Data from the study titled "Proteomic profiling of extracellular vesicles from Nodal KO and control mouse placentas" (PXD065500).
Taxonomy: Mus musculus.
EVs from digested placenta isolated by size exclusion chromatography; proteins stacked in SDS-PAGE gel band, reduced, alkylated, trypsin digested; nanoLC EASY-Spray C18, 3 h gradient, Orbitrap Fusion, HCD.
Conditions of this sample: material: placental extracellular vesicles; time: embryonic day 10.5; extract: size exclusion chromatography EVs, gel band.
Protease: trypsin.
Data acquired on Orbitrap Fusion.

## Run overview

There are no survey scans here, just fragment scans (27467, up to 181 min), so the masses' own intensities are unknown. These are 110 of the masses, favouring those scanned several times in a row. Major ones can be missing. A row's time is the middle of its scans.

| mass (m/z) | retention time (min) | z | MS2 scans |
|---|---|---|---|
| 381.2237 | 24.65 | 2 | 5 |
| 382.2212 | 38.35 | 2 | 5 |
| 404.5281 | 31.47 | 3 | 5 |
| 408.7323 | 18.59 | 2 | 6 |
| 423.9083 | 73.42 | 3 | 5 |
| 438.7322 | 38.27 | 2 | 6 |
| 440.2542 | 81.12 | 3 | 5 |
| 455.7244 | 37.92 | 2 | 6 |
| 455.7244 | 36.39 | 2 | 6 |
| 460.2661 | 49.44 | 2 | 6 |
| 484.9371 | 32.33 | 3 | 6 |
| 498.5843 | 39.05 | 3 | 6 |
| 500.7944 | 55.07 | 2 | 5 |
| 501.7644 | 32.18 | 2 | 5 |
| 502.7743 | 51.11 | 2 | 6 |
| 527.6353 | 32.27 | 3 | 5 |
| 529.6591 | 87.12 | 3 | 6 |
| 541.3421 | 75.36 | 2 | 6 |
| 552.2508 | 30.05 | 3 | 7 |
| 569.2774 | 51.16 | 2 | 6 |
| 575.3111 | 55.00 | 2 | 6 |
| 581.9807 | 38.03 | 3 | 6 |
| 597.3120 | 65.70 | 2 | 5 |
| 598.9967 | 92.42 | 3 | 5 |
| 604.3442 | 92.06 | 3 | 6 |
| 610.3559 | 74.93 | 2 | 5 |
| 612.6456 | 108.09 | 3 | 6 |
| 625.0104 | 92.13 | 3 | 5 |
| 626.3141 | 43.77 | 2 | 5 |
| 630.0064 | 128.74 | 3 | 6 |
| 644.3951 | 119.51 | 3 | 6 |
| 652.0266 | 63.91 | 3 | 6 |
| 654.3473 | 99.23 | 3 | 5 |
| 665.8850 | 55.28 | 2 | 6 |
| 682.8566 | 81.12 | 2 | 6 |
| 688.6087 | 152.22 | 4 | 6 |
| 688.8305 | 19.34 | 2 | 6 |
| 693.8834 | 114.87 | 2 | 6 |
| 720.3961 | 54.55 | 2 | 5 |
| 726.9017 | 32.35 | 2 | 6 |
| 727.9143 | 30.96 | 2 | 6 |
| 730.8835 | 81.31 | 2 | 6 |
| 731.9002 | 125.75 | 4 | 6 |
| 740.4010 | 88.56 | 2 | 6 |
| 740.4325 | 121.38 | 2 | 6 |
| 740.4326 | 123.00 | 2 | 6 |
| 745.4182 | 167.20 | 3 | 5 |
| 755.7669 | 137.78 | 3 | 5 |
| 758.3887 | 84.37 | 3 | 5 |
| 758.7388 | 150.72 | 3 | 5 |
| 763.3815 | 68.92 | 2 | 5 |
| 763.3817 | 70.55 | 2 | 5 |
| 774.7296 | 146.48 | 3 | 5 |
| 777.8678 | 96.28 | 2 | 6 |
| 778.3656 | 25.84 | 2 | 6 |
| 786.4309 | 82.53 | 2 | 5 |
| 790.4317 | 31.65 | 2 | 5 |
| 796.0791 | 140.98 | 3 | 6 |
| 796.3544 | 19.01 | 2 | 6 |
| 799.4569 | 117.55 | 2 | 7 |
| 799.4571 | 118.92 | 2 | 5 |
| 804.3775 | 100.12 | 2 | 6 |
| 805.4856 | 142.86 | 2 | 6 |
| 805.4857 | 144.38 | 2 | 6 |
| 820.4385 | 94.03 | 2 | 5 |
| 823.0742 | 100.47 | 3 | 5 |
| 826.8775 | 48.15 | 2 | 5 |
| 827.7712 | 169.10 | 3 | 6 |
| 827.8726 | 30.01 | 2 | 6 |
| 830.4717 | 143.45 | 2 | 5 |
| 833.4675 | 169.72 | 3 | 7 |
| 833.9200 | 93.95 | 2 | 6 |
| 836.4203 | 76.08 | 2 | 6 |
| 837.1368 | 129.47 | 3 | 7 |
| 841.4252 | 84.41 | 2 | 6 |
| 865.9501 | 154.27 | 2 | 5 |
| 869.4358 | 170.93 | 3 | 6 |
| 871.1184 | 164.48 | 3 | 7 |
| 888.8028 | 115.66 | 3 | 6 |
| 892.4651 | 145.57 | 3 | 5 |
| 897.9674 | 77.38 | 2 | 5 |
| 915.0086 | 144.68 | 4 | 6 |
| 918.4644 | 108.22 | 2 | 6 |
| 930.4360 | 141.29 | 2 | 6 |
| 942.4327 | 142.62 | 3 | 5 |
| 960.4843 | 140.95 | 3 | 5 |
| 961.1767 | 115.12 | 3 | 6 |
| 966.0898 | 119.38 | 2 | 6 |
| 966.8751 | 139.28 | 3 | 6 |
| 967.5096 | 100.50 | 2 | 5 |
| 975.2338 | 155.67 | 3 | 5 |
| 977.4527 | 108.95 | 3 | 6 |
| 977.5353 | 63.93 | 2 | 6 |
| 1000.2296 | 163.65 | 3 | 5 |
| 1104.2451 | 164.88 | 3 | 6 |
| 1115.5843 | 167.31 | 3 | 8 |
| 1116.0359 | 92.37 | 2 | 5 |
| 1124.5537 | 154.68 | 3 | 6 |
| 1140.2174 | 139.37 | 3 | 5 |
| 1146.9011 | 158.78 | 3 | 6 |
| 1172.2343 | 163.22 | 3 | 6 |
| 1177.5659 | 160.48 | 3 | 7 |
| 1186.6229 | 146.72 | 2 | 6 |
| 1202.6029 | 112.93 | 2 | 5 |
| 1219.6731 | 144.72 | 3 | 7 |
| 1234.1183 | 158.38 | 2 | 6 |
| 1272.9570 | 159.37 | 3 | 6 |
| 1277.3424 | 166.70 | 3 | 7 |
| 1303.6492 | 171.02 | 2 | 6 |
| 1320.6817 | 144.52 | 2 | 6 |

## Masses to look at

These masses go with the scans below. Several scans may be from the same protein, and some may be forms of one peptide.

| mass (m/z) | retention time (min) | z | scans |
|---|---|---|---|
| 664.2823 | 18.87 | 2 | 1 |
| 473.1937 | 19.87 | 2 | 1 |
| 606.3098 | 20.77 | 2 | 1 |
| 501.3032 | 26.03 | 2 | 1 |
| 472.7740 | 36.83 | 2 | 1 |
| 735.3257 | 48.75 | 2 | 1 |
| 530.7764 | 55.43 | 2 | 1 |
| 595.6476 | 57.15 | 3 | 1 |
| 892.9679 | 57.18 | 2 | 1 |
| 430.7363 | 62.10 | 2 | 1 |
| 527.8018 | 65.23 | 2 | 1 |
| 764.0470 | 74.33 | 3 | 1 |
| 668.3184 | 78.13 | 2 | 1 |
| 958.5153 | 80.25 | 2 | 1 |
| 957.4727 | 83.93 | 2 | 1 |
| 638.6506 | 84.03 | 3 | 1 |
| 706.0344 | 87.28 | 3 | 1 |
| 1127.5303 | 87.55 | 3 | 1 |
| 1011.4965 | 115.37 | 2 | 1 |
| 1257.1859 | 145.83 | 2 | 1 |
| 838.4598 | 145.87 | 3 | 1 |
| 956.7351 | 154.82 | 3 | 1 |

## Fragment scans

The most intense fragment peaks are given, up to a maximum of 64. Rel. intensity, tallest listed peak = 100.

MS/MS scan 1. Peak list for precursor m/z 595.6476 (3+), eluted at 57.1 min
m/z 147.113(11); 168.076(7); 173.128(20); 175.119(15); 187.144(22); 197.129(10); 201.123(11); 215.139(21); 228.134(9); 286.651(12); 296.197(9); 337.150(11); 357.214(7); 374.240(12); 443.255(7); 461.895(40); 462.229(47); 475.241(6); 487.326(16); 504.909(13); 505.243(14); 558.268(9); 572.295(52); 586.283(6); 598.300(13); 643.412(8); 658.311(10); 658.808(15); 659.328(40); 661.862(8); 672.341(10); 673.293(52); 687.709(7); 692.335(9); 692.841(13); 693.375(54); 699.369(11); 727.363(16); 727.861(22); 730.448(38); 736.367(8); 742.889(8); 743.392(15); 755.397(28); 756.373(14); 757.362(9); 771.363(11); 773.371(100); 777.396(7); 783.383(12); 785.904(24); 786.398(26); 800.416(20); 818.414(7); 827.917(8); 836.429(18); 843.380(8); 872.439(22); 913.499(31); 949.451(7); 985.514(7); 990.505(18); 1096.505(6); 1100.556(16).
Putative IDs:
#1 LTVQDKDLVNSPNWR, probability 99%
Protein: Desmocollin-2 (Dsc2, P55292)
Ion assignments:
internal TV-CO: 173.13
y1: 175.12
a2: 187.14
b2-H2O: 197.13
internal TV: 201.12
b2: 215.14
internal VQ: 228.13
y4++: 286.65
b3-H2O: 296.20
internal KDL: 357.21
y3: 475.24
y4: 572.30
y5: 659.33
y11++: 672.34
y12-H2O++: 727.36
y12-NH3++: 727.86
y12++: 736.37
y6: 773.37
y13-NH3++: 777.40
b7-NH3: 783.38
y13++: 785.90
y13++ isotope: 786.40
b7: 800.42
y14-NH3++: 827.92
y14++: 836.43
y7: 872.44
b8: 913.50
y8: 985.51
y9: 1100.56

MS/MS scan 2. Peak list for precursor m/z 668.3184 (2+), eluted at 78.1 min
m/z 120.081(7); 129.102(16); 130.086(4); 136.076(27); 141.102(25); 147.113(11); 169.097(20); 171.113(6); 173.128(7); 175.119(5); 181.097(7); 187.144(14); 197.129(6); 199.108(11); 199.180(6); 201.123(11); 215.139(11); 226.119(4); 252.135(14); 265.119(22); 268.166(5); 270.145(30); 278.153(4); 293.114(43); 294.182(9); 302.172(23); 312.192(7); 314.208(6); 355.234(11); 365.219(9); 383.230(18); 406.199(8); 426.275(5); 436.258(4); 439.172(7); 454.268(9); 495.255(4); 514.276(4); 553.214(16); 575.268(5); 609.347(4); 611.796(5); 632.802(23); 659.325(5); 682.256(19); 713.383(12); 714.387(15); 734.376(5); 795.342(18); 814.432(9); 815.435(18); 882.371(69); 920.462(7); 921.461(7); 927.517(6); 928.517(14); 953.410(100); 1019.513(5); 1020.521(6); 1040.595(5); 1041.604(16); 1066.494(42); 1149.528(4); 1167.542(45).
Putative IDs:
#1 APTLASLENC[+58.0055]MK, probability 90%
Protein: Translocation protein SEC63 homolog (Sec63, Q8VHE0)
Ion assignments:
y1-H2O: 129.10
y1-NH3: 130.09
a2: 141.10
y1: 147.11
b2: 169.10
internal PT-CO: 171.11
internal SL-CO: 173.13
internal PT-H2O: 181.10
internal TL-CO: 187.14
internal TL-H2O: 197.13
internal PT: 199.11
internal SL: 201.12
internal TL: 215.14
b3-H2O: 252.14
b3: 270.15
y2: 278.15
internal PTL-H2O: 294.18
internal PTL: 312.19
a4: 355.23
b4-H2O: 365.22
b4: 383.23
a5: 426.28
b5-H2O: 436.26
y3: 439.17
b5: 454.27
y4: 553.21
y10-H2O++: 575.27
y11++: 632.80
y5: 682.26
y6: 795.34
y7: 882.37
y8: 953.41
y9: 1066.49
y10-H2O: 1149.53
y10: 1167.54

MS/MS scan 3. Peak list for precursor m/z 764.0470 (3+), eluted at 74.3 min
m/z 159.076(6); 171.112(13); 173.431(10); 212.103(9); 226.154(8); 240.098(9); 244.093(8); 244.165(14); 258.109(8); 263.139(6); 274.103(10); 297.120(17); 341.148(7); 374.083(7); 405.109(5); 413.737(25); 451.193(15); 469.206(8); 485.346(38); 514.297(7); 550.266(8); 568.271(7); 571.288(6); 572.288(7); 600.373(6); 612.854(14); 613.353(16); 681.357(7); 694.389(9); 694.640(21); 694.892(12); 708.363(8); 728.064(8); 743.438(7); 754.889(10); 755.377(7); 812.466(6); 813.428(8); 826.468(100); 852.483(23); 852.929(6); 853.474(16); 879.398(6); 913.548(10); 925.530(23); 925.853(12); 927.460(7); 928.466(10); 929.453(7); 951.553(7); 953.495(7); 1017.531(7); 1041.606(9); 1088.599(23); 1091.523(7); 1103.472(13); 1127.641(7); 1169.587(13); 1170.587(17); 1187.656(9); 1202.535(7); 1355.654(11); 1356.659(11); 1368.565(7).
Putative IDs:
#1 EQGATVLC[+58.0055]GGEVYVPEDPKLK, probability 90%
Protein: 4-trimethylaminobutyraldehyde dehydrogenase (Aldh9a1, Q9JLJ2)
Ion assignments:
internal PK: 226.15
b2-H2O: 240.10
internal GGE: 244.09
b2: 258.11
internal VY: 263.14
b3-H2O: 297.12
internal C[+58.0055]GGE: 405.11
y7++: 413.74
b5-H2O: 469.21
y4: 485.35
b6-H2O: 568.27
y5: 600.37
b7-H2O: 681.36
y7: 826.47
y15++: 852.93
y8: 925.53
y9: 1088.60
b11: 1103.47
y10: 1187.66
b12: 1202.54

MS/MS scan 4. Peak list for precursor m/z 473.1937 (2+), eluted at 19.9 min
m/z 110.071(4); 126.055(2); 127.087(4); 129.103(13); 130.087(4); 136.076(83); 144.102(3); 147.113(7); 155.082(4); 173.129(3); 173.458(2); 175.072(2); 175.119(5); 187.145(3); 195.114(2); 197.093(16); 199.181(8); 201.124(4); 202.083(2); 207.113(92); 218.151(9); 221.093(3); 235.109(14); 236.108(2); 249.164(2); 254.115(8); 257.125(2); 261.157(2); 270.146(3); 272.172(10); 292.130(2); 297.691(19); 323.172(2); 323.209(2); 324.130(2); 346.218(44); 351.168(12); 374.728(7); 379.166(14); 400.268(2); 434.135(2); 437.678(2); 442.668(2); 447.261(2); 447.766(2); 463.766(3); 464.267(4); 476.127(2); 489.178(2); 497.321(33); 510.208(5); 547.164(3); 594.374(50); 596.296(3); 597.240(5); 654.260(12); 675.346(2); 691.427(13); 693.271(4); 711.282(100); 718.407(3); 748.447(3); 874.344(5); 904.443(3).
Putative IDs:
#1 AYGGSMC[+58.0055]AK, probability 90%
Protein: Large ribosomal subunit protein eL34 (Rpl34, Q9D1R9)
Ion assignments:
y1-H2O: 129.10
y1-NH3: 130.09
imm(Y): 136.08
y1: 147.11
y2-NH3: 201.12
internal GGS: 202.08
a2: 207.11
y2: 218.15
internal YG: 221.09
b2: 235.11
b2 isotope: 236.11
b3: 292.13
y3: 379.17
y8++: 437.68
y4: 510.21
y5: 597.24
y6: 654.26
y7-H2O: 693.27
y7: 711.28
y8: 874.34

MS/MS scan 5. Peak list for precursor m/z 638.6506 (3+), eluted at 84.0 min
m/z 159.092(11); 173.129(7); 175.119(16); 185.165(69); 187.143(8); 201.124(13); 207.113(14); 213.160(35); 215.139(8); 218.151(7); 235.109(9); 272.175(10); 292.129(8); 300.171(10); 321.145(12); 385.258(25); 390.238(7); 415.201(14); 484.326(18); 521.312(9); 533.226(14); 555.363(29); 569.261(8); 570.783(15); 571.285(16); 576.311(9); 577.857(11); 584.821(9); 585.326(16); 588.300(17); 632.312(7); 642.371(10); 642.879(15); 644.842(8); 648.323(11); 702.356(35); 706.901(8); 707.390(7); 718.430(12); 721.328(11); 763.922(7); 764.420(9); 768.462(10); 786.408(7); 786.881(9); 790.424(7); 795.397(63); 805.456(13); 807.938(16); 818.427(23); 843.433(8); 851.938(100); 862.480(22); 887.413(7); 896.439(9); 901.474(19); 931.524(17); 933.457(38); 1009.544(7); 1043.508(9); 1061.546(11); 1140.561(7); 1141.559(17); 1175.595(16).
Putative IDs:
#1 LSYQNDPSFGSYAVPIR, probability 99%
Protein: Desmocollin-2 (Dsc2, P55292)
Ion assignments:
a2: 173.13
y1: 175.12
b2: 201.12
internal SFG: 292.13
y3: 385.26
y4: 484.33
y5: 555.36
y6: 718.43
b6: 721.33
y7: 805.46
y8: 862.48
y9: 1009.54

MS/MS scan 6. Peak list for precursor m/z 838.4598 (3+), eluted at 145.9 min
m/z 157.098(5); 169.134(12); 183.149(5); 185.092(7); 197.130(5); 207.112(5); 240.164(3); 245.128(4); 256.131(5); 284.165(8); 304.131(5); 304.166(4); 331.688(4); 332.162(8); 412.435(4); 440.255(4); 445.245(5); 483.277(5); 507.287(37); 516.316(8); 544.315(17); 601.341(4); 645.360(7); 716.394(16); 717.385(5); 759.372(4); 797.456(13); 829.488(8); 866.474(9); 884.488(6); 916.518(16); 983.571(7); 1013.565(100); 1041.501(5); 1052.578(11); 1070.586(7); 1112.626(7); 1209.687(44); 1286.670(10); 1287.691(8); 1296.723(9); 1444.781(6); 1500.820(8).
Putative IDs:
#1 SPFLVGPVSVSFSPVPSLAEIVER, probability 99%
Protein: Beta-1,4-galactosyltransferase 3 (B4galt3, Q91YY2)
Ion assignments:
a2: 157.10
internal PV-CO: 169.13
b2: 185.09
internal PV: 197.13
internal PF: 245.13
internal PVS: 284.17
y2: 304.17
b3: 332.16
b4: 445.25
y9++: 507.29
y4: 516.32
b5: 544.32
b6: 601.34
y5: 645.36
y6: 716.39
y6 isotope: 717.39
b8: 797.46
y7: 829.49
b9-H2O: 866.47
b9: 884.49
y8: 916.52
b10: 983.57
y9: 1013.57
b11-H2O: 1052.58
b11: 1070.59
y10: 1112.63
y11: 1209.69
b13-H2O: 1286.67
b13-H2O isotope: 1287.69
y12: 1296.72
b15: 1500.82

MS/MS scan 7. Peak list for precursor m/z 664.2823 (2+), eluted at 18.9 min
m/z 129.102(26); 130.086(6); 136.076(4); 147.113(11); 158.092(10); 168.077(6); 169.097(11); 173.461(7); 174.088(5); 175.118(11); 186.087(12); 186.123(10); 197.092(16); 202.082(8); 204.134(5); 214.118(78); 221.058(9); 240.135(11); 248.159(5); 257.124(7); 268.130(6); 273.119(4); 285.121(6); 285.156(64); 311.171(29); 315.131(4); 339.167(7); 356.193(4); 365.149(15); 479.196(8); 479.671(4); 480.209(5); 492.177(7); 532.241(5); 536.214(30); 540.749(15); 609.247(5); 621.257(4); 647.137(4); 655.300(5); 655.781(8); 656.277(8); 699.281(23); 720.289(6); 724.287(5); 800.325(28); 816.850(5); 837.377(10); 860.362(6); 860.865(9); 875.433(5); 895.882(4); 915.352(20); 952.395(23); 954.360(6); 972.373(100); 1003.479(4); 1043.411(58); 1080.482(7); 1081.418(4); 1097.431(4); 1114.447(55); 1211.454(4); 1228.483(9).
Putative IDs:
#1 VNAAGDTYGNC[+58.0055]GK, probability 90%
Protein: Disintegrin and metalloproteinase domain-containing protein 19 (Adam19, O35674)
Ion assignments:
y1-H2O: 129.10
y1-NH3: 130.09
imm(Y): 136.08
y1: 147.11
internal NA-CO: 158.09
internal NA: 186.09
a2: 186.12
b2-NH3: 197.09
y2: 204.13
b2: 214.12
internal NAA: 257.12
b3-NH3: 268.13
b3: 285.16
internal AAGD: 315.13
b4-NH3: 339.17
b4: 356.19
y3: 365.15
y4: 479.20
y5: 536.21
y6: 699.28
y7: 800.33
y8: 915.35
y9-H2O: 954.36
y9: 972.37
y10: 1043.41
y11-NH3: 1097.43
y11: 1114.45
y12-NH3: 1211.45
y12: 1228.48

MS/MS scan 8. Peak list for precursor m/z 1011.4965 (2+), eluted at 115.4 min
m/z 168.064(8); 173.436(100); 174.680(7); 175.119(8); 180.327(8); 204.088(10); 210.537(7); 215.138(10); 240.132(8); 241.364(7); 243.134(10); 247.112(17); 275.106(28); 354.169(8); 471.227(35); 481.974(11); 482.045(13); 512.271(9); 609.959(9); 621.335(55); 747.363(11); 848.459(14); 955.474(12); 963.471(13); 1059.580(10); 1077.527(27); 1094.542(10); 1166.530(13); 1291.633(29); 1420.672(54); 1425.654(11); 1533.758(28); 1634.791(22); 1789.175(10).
Putative IDs:
#1 C[+58.0055]IITIEDVNDNLPTFTR, probability 90%
Protein: Desmocollin-2 (Dsc2, P55292)
Ion assignments:
y1: 175.12
internal IT: 215.14
internal IE: 243.13
a2: 247.11
b2: 275.11
b4-H2O: 471.23
y5: 621.34
y7: 848.46
y8: 963.47
y9: 1077.53
y11: 1291.63
y12: 1420.67
y13: 1533.76
y14: 1634.79

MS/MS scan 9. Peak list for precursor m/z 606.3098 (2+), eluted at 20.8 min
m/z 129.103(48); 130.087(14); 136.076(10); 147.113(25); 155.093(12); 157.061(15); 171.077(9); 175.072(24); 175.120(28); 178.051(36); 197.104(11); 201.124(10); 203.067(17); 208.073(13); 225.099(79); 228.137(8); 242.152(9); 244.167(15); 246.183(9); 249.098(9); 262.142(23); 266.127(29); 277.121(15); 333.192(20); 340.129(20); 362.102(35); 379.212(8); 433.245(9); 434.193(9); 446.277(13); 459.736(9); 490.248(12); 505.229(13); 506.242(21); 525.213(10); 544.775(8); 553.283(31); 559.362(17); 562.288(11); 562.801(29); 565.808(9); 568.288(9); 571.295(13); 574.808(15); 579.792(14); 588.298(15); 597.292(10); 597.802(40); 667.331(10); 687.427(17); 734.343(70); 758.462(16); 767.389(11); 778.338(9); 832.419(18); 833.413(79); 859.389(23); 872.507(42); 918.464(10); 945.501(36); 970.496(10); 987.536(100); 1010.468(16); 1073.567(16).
Putative IDs:
#1 SHDNAQLITGR, probability 99%
Protein: Disintegrin and metalloproteinase domain-containing protein 19 (Adam19, O35674)
Ion assignments:
y1: 175.12
a2: 197.10
b2: 225.10
y3: 333.19
b3: 340.13
y4: 446.28
b5: 525.21
y5: 559.36
y10++: 562.80
precursor-NH3++: 597.80
y6: 687.43
y7: 758.46
y8: 872.51
y9-NH3: 970.50
y9: 987.54

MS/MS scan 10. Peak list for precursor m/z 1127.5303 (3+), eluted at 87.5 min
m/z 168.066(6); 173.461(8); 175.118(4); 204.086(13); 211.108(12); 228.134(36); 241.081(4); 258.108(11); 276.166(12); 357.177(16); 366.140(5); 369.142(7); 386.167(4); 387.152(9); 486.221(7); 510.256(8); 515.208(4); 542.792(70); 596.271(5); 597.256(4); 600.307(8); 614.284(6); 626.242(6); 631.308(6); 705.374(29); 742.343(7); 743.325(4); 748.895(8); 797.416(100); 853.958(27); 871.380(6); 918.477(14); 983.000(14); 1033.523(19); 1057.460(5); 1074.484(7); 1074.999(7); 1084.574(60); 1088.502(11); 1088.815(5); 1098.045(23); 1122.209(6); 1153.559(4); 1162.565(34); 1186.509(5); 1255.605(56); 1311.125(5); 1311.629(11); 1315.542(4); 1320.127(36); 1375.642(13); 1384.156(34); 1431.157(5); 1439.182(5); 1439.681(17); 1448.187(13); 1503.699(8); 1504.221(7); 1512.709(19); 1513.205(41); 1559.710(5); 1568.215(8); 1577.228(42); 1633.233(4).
Putative IDs:
#1 VQEEQQEWEETEELPSPLDPVTRPEETR, probability 99%
Protein: Complement C1q tumor necrosis factor-related protein 1 (C1qtnf1, Q9QXP7)
Ion assignments:
y1: 175.12
b2-NH3: 211.11
b2: 228.13
internal QE: 258.11
y2: 276.17
b3: 357.18
internal QEE-H2O: 369.14
internal EQQ: 386.17
internal QEE: 387.15
b4: 486.22
internal PSPLD: 510.26
internal QEEQ: 515.21
y9++: 542.79
b5-H2O: 596.27
b5-NH3: 597.26
y10++: 600.31
b5: 614.28
y5: 631.31
y12++: 705.37
b6: 742.34
y13++: 748.90
y14++: 797.42
y15++: 853.96
b7: 871.38
y16++: 918.48
y17++: 983.00
y18++: 1033.52
b8: 1057.46
y9: 1084.57
y19++: 1098.05
y20-H2O++: 1153.56
y20++: 1162.57
b9: 1186.51
y21++: 1255.61
y22-H2O++: 1311.13
y22-H2O++ isotope: 1311.63
b10: 1315.54
y22++: 1320.13
b23++: 1375.64
y23++: 1384.16
y24-H2O++: 1439.18
y24-NH3++: 1439.68
y24++: 1448.19
y25-H2O++: 1503.70
y25-H2O++ isotope: 1504.22
y25++: 1512.71
y25++ isotope: 1513.21
y26-H2O++: 1568.22
y26++: 1577.23

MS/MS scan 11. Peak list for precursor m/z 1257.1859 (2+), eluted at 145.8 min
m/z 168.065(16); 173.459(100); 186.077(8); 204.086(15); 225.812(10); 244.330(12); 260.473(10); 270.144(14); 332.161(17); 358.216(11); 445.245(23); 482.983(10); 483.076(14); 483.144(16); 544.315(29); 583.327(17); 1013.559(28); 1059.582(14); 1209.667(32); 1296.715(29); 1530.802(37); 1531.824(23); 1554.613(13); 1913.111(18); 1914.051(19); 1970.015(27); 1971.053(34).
The same neutral mass as scan 6, at another charge and at about the same time. Shared peaks include scan 6's b3, b4, b5, y9, y11 and y12.
Putative IDs:
#1 SPFLVGPVSVSFSPVPSLAEIVER, probability 90%
Protein: Beta-1,4-galactosyltransferase 3 (B4galt3, Q91YY2)
Ion assignments:
b3: 332.16
internal PFL: 358.22
b4: 445.25
b5: 544.32
b6-H2O: 583.33
y9: 1013.56
y11: 1209.67
y12: 1296.72
y14: 1530.80
y14 isotope: 1531.82
y19: 1970.02

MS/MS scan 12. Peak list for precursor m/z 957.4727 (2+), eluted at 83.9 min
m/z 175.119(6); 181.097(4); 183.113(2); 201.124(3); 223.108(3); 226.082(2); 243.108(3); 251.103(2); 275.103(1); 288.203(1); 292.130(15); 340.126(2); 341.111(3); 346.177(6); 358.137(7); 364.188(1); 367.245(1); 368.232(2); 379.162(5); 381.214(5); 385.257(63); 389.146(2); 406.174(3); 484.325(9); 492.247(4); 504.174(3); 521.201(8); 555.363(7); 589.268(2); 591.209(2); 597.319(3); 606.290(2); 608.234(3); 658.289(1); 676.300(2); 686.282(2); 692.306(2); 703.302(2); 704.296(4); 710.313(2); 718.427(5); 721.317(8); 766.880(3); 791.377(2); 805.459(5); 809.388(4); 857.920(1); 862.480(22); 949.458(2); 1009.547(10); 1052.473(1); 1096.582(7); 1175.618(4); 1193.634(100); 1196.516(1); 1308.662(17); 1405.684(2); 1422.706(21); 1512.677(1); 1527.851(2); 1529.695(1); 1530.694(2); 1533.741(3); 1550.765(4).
Same neutral mass as scan 5, in a different charge state and at about the same time. Shared peaks include scan 5's y1, y3, y4, y5, y6, y7, y8 and y9.
Putative IDs:
#1 LSYQNDPSFGSYAVPIR, probability 99%
Protein: Desmocollin-2 (Dsc2, P55292)
Ion assignments:
y1: 175.12
b2-H2O: 183.11
b2: 201.12
internal SY-CO: 223.11
internal QN: 243.11
internal SY: 251.10
y2: 288.20
internal YQ: 292.13
b3-H2O: 346.18
internal QND: 358.14
b3: 364.19
y3-H2O: 367.25
y3-NH3: 368.23
internal SYQ: 379.16
y3: 385.26
internal YQN: 406.17
y4: 484.33
b4: 492.25
internal YQND: 521.20
y5: 555.36
b5-NH3: 589.27
y11++: 597.32
b5: 606.29
b6-H2O: 703.30
b6-NH3: 704.30
y6: 718.43
b6: 721.32
y14-H2O++: 766.88
y7: 805.46
y8: 862.48
y9: 1009.55
b9: 1052.47
y10: 1096.58
y11-H2O: 1175.62
y11: 1193.63
b11: 1196.52
y12: 1308.66
y13-NH3: 1405.68
y13: 1422.71
b14-NH3: 1512.68
b14: 1529.70
b14 isotope: 1530.69
y14-NH3: 1533.74
y14: 1550.77

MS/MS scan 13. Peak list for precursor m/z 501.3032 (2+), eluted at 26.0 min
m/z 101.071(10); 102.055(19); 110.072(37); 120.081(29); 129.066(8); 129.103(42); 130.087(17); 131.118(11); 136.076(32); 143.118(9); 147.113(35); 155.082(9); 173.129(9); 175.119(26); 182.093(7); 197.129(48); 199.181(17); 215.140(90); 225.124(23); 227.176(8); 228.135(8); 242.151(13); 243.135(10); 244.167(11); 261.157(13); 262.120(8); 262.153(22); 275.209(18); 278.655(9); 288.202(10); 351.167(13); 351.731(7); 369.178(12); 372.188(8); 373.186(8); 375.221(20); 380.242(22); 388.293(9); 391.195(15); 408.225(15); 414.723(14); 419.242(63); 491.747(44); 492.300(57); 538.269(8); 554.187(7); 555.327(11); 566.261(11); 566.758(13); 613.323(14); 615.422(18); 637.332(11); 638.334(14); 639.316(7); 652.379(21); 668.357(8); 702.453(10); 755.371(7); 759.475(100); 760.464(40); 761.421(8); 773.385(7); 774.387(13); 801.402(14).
Putative IDs:
#1 EIGSINLKK, probability 99%
Protein: Translocation protein SEC63 homolog (Sec63, Q8VHE0)
Ion assignments:
a1: 102.06
y1-H2O: 129.10
y1-NH3: 130.09
y1: 147.11
a2: 215.14
b2-H2O: 225.12
internal IN: 228.14
b2: 243.14
y2: 275.21
y6++: 351.73
b4-H2O: 369.18
internal GSIN: 372.19
y7++: 380.24
y3: 388.29
b8-H2O++: 419.24
precursor-H2O++: 492.30
y5: 615.42
y6: 702.45
y7: 759.48

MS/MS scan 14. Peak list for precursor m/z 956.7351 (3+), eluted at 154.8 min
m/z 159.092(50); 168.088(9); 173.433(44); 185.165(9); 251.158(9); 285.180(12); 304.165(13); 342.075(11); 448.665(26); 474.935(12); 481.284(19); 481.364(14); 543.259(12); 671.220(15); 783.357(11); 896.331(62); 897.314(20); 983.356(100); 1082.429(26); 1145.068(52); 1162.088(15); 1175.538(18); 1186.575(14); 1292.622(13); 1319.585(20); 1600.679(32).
Putative IDs:
#1 VGFAPSSWIDDYFDWVSPQSSC[+58.0055]C[+58.0055]R, probability 90%
Protein: NPC intracellular cholesterol transporter 1 (Npc1, O35604)
Ion assignments:
imm(W): 159.09
b3: 304.17
y7++: 448.67
y5: 671.22
y7: 896.33
y8: 983.36
y9: 1082.43
b11: 1175.54
b14: 1600.68

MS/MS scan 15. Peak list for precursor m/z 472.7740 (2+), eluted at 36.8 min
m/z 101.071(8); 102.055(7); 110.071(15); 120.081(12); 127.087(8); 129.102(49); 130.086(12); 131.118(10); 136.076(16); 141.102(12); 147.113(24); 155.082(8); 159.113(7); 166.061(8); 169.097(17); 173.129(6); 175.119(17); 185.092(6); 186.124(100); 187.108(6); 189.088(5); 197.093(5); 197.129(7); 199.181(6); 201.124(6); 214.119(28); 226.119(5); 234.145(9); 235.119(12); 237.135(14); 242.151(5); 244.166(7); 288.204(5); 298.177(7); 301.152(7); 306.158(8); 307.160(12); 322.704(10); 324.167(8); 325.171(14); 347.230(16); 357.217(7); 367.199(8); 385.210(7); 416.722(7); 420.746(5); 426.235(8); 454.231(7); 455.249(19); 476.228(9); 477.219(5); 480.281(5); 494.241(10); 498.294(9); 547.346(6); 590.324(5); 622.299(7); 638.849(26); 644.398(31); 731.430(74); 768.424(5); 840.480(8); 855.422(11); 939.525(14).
Putative IDs:
#1 NVSPSILSK, probability 99%
Protein: Prolactin-2A1 (Prl2a1, Q9JHK0)
Ion assignments:
y1-H2O: 129.10
y1-NH3: 130.09
y1: 147.11
a2: 186.12
b2-NH3: 197.09
b2: 214.12
y2: 234.15
internal PSI: 298.18
b3: 301.15
y6++: 322.70
y3: 347.23
y7-H2O++: 357.22
internal SPSI: 385.21
internal PSILS: 498.29
y5: 547.35
y6: 644.40
y7: 731.43

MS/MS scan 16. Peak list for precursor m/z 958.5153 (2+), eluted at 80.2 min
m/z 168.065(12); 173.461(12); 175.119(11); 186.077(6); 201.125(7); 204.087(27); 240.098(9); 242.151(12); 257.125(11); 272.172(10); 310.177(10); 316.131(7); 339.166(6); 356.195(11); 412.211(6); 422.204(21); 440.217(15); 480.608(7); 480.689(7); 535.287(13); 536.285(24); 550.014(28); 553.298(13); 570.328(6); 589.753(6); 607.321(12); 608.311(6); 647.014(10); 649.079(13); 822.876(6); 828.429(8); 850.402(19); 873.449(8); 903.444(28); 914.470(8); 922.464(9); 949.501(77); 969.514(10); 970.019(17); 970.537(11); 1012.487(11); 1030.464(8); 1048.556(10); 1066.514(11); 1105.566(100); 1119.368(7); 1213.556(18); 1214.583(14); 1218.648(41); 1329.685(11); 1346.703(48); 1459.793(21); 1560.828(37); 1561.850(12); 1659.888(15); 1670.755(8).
Putative IDs:
#1 QQVTLQIGVVNEAPYTR, probability 99%
Protein: Desmocollin-2 (Dsc2, P55292)
Ion assignments:
y1: 175.12
internal VT: 201.13
b2-NH3: 240.10
internal LQ: 242.15
b2: 257.13
b3-NH3: 339.17
b3: 356.20
y3-NH3: 422.20
b4-NH3: 440.22
y4: 536.29
y10++: 553.30
b5: 570.33
y5: 607.32
y7: 850.40
y9: 1048.56
y10: 1105.57
y11: 1218.65
y12-NH3: 1329.69
y12: 1346.70
y13: 1459.79
y14: 1560.83
y14 isotope: 1561.85
y15: 1659.89

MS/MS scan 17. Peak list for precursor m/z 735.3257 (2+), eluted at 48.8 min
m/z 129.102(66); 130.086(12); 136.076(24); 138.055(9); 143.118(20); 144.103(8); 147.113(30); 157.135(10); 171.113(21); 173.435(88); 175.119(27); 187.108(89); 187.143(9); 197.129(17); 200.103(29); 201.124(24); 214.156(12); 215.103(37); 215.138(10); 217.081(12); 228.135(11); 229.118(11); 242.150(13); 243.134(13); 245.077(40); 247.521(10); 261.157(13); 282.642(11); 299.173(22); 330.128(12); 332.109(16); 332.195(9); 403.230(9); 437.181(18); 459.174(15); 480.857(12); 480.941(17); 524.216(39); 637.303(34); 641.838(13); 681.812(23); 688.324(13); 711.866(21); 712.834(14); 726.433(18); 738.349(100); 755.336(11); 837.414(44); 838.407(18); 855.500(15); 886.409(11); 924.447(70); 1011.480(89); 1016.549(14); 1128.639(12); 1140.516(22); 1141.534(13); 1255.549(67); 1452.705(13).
Putative IDs:
#1 DVDESSVTLSTC[+58.0055]R, probability 90%
Protein: Disintegrin and metalloproteinase domain-containing protein 19 (Adam19, O35674)
Ion assignments:
y1: 175.12
a2: 187.11
internal TL-CO: 187.14
internal TL-H2O: 197.13
internal VT: 201.12
b2: 215.10
internal TL: 215.14
internal ES: 217.08
internal DE: 245.08
b3: 330.13
internal DES: 332.11
y3: 437.18
b4: 459.17
y4: 524.22
y5: 637.30
y6: 738.35
y7: 837.41
y7 isotope: 838.41
y8: 924.45
y9: 1011.48
y10: 1140.52
y10 isotope: 1141.53
y11: 1255.55

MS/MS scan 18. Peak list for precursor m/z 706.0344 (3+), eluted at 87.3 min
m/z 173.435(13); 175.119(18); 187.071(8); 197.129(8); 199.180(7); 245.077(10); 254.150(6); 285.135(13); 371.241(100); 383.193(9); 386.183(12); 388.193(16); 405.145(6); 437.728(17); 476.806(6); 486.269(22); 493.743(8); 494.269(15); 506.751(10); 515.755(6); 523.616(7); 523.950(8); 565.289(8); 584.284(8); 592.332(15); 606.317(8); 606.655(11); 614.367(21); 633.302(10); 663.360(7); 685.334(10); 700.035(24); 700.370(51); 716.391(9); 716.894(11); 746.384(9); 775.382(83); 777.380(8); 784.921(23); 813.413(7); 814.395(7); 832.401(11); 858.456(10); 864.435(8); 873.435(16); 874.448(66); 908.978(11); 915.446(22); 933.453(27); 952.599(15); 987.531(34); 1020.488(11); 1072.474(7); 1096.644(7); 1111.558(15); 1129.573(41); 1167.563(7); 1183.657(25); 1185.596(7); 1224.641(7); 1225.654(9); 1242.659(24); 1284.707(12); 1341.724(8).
Putative IDs:
#1 EGITFHFTPVLVC[+58.0055]KDPVR, probability 90%
Protein: ADP-dependent glucokinase (Adpgk, Q8VDL4)
Ion assignments:
y1: 175.12
b2: 187.07
internal PV: 197.13
internal FH: 285.14
y3: 371.24
b4-H2O: 383.19
internal TFH: 386.18
y6++: 388.19
internal C[+58.0055]KD: 405.15
y7++: 437.73
y4: 486.27
y8++: 494.27
b9-H2O++: 506.75
b9++: 515.76
b10++: 565.29
y10++: 592.33
y15+++: 606.32
y15+++ isotope: 606.66
y5: 614.37
b6: 685.33
precursor-H2O+++: 700.04
precursor-NH3+++: 700.37
y12++: 716.39
y12++ isotope: 716.89
y6: 775.38
y13++: 784.92
b7-H2O: 814.40
b7: 832.40
y14++: 858.46
b15-H2O++: 864.44
b15++: 873.44
y7: 874.45
y15++: 908.98
b8-H2O: 915.45
b8: 933.45
y8: 987.53
b10-H2O: 1111.56
b10: 1129.57
y10: 1183.66
b11-H2O: 1224.64
b11-H2O isotope: 1225.65
b11: 1242.66
y11: 1284.71
b12: 1341.72

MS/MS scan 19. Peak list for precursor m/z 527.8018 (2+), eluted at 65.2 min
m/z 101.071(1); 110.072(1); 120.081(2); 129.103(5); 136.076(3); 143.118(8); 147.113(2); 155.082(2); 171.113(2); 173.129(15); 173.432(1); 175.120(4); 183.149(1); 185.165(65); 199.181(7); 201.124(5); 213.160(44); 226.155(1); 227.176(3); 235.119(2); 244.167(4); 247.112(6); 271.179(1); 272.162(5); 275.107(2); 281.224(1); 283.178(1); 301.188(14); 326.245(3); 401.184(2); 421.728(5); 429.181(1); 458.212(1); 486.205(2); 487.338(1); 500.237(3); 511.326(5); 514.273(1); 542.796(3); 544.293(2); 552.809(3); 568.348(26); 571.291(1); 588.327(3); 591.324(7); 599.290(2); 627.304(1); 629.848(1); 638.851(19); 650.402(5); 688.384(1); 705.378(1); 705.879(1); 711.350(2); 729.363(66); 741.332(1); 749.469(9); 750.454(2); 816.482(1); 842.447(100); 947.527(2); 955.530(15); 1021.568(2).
Putative IDs:
#1 VLLC[+58.0055]GPIGPK, probability 90%
Protein: ADP-dependent glucokinase (Adpgk, Q8VDL4)
Ion assignments:
y1-H2O: 129.10
internal IG-CO: 143.12
y1: 147.11
internal GP: 155.08
internal IG: 171.11
a2: 185.17
internal LL-CO: 199.18
b2: 213.16
y2-H2O: 226.16
internal LL: 227.18
y2: 244.17
internal LC[+58.0055]-CO: 247.11
internal LC[+58.0055]: 275.11
y3-H2O: 283.18
y3: 301.19
b3: 326.25
y8++: 421.73
internal LC[+58.0055]GP: 429.18
y5: 511.33
y6: 568.35
y7: 729.36
y8: 842.45
y9: 955.53

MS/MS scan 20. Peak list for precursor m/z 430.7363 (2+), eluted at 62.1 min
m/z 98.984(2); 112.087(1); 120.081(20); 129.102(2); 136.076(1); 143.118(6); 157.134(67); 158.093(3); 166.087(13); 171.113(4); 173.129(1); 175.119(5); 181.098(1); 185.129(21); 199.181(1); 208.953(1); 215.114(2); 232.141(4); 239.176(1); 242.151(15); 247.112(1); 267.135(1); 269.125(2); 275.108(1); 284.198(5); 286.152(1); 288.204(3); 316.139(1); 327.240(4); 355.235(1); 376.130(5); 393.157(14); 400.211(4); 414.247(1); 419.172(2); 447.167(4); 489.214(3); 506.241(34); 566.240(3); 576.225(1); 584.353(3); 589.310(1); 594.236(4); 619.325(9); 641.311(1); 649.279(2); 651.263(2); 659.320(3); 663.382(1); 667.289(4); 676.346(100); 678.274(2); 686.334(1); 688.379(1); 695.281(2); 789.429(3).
Putative IDs:
#1 ALGLLC[+58.0055]GR, probability 90%
Protein: NPC intracellular cholesterol transporter 1 (Npc1, O35604)
Ion assignments:
imm(R-NH3): 112.09
internal LG-CO: 143.12
a2: 157.13
y1-NH3: 158.09
internal LG: 171.11
y1: 175.12
b2: 185.13
y2-NH3: 215.11
y2: 232.14
b3: 242.15
internal LC[+58.0055]-CO: 247.11
internal LC[+58.0055]: 275.11
internal LGL: 284.20
a4: 327.24
b4: 355.24
y3-NH3: 376.13
y3: 393.16
y4-NH3: 489.21
y4: 506.24
y5: 619.33
y6-NH3: 659.32
y6: 676.35
y7: 789.43

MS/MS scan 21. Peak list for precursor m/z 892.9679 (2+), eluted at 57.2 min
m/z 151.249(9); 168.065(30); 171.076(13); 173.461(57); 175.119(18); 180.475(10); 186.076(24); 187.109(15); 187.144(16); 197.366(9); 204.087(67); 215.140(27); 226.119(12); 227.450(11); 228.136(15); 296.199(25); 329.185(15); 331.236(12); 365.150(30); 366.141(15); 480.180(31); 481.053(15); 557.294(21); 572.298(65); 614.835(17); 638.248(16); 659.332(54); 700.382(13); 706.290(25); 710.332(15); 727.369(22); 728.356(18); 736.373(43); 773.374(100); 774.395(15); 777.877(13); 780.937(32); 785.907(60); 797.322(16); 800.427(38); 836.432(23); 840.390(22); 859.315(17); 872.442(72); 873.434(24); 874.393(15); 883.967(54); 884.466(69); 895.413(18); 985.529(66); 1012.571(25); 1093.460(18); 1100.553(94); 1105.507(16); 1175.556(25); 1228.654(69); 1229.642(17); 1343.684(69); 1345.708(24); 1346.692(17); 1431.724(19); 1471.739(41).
Same neutral mass as scan 1, in a different charge state and at about the same time. The peaks in common include scan 1's y5, y6, y7, y8, y9, y12++, y13++ and y14++.
Putative IDs:
#1 LTVQDKDLVNSPNWR, probability 99%
Protein: Desmocollin-2 (Dsc2, P55292)
Ion assignments:
y1: 175.12
a2: 187.14
b2: 215.14
internal VQ: 228.14
b3-H2O: 296.20
internal TVQ: 329.19
b5: 557.29
y4: 572.30
y10++: 614.84
y5: 659.33
y12-H2O++: 727.37
y12++: 736.37
y6: 773.37
y13++: 785.91
b7: 800.43
y14++: 836.43
y7: 872.44
y7 isotope: 873.43
precursor-H2O++: 883.97
precursor-NH3++: 884.47
y8: 985.53
b9: 1012.57
y9: 1100.55
y10: 1228.65
y10 isotope: 1229.64
y11: 1343.68
y12: 1471.74

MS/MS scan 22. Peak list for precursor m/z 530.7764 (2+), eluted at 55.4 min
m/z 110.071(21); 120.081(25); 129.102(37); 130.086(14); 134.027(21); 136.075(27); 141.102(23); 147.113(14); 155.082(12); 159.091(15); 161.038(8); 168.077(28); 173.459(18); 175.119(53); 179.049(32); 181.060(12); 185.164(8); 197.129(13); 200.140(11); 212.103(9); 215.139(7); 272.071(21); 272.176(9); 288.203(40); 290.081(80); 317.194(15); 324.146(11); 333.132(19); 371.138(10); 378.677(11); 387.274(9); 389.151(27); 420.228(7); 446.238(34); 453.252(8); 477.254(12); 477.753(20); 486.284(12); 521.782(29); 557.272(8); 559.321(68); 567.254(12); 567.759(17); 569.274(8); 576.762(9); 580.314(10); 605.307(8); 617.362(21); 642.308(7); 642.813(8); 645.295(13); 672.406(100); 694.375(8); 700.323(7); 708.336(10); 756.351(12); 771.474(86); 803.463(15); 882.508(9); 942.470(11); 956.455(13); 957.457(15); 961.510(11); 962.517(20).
Putative IDs:
#1 C[+58.0055]QVLLEAAR, probability 90%
Protein: 4-trimethylaminobutyraldehyde dehydrogenase (Aldh9a1, Q9JLJ2)
Ion assignments:
a1: 134.03
y1: 175.12
b2-H2O: 272.07
b2: 290.08
y3: 317.19
b3-H2O: 371.14
b3: 389.15
y4: 446.24
y5: 559.32
y6: 672.41
y7: 771.47
y8-NH3: 882.51

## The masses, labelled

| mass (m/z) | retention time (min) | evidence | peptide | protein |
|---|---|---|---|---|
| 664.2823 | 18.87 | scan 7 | VNAAGDTYGNC[+58.0055]GK | Adam19 |
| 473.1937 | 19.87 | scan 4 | AYGGSMC[+58.0055]AK | Rpl34 |
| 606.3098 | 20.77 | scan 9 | SHDNAQLITGR | Adam19 |
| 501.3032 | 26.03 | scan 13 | EIGSINLKK | Sec63 |
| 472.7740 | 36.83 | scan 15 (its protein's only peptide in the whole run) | NVSPSILSK | Prl2a1 (rests on one peptide) |
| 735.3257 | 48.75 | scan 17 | DVDESSVTLSTC[+58.0055]R | Adam19 |
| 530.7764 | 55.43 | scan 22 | C[+58.0055]QVLLEAAR | Aldh9a1 |
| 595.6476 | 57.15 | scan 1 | LTVQDKDLVNSPNWR | Dsc2 |
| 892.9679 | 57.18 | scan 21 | LTVQDKDLVNSPNWR | Dsc2 |
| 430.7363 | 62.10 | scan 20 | ALGLLC[+58.0055]GR | Npc1 |
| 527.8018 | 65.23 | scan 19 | VLLC[+58.0055]GPIGPK | Adpgk |
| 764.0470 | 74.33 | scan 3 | EQGATVLC[+58.0055]GGEVYVPEDPKLK | Aldh9a1 |
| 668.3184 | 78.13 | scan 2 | APTLASLENC[+58.0055]MK | Sec63 |
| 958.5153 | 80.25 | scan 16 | QQVTLQIGVVNEAPYTR | Dsc2 |
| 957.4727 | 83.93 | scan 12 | LSYQNDPSFGSYAVPIR | Dsc2 |
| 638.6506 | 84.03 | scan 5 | LSYQNDPSFGSYAVPIR | Dsc2 |
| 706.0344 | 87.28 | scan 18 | EGITFHFTPVLVC[+58.0055]KDPVR | Adpgk |
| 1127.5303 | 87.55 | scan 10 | VQEEQQEWEETEELPSPLDPVTRPEETR | C1qtnf1 |
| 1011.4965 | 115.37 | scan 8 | C[+58.0055]IITIEDVNDNLPTFTR | Dsc2 |
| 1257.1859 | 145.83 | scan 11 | SPFLVGPVSVSFSPVPSLAEIVER | B4galt3 |
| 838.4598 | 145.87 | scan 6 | SPFLVGPVSVSFSPVPSLAEIVER | B4galt3 |
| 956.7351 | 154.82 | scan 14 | VGFAPSSWIDDYFDWVSPQSSC[+58.0055]C[+58.0055]R | Npc1 |

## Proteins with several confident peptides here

- Scans 1, 5, 8, 12, 16 and 21: 4 peptides of Desmocollin-2 (Dsc2, P55292). These scans cover residues 341-357, 376-390, 429-445 and 635-651 of its 902 residues.
- Scans 2 and 13: 2 peptides of Translocation protein SEC63 homolog (Sec63, Q8VHE0). These scans cover residues 280-288 and 357-368 of its 760 residues.
- Scans 3 and 22: 2 peptides of 4-trimethylaminobutyraldehyde dehydrogenase (Aldh9a1, Q9JLJ2). These scans cover residues 74-82 and 348-368 of its 494 residues.
- Scans 7, 9 and 17: 3 peptides of Disintegrin and metalloproteinase domain-containing protein 19 (Adam19, O35674). These scans cover residues 122-134, 295-305 and 545-557 of its 920 residues.
- Scans 14 and 20: 2 peptides of NPC intracellular cholesterol transporter 1 (Npc1, O35604). These scans cover residues 172-179 and 935-958 of its 1277 residues.
- Scans 18 and 19: 2 peptides of ADP-dependent glucokinase (Adpgk, Q8VDL4). These scans cover residues 175-184 and 458-475 of its 496 residues.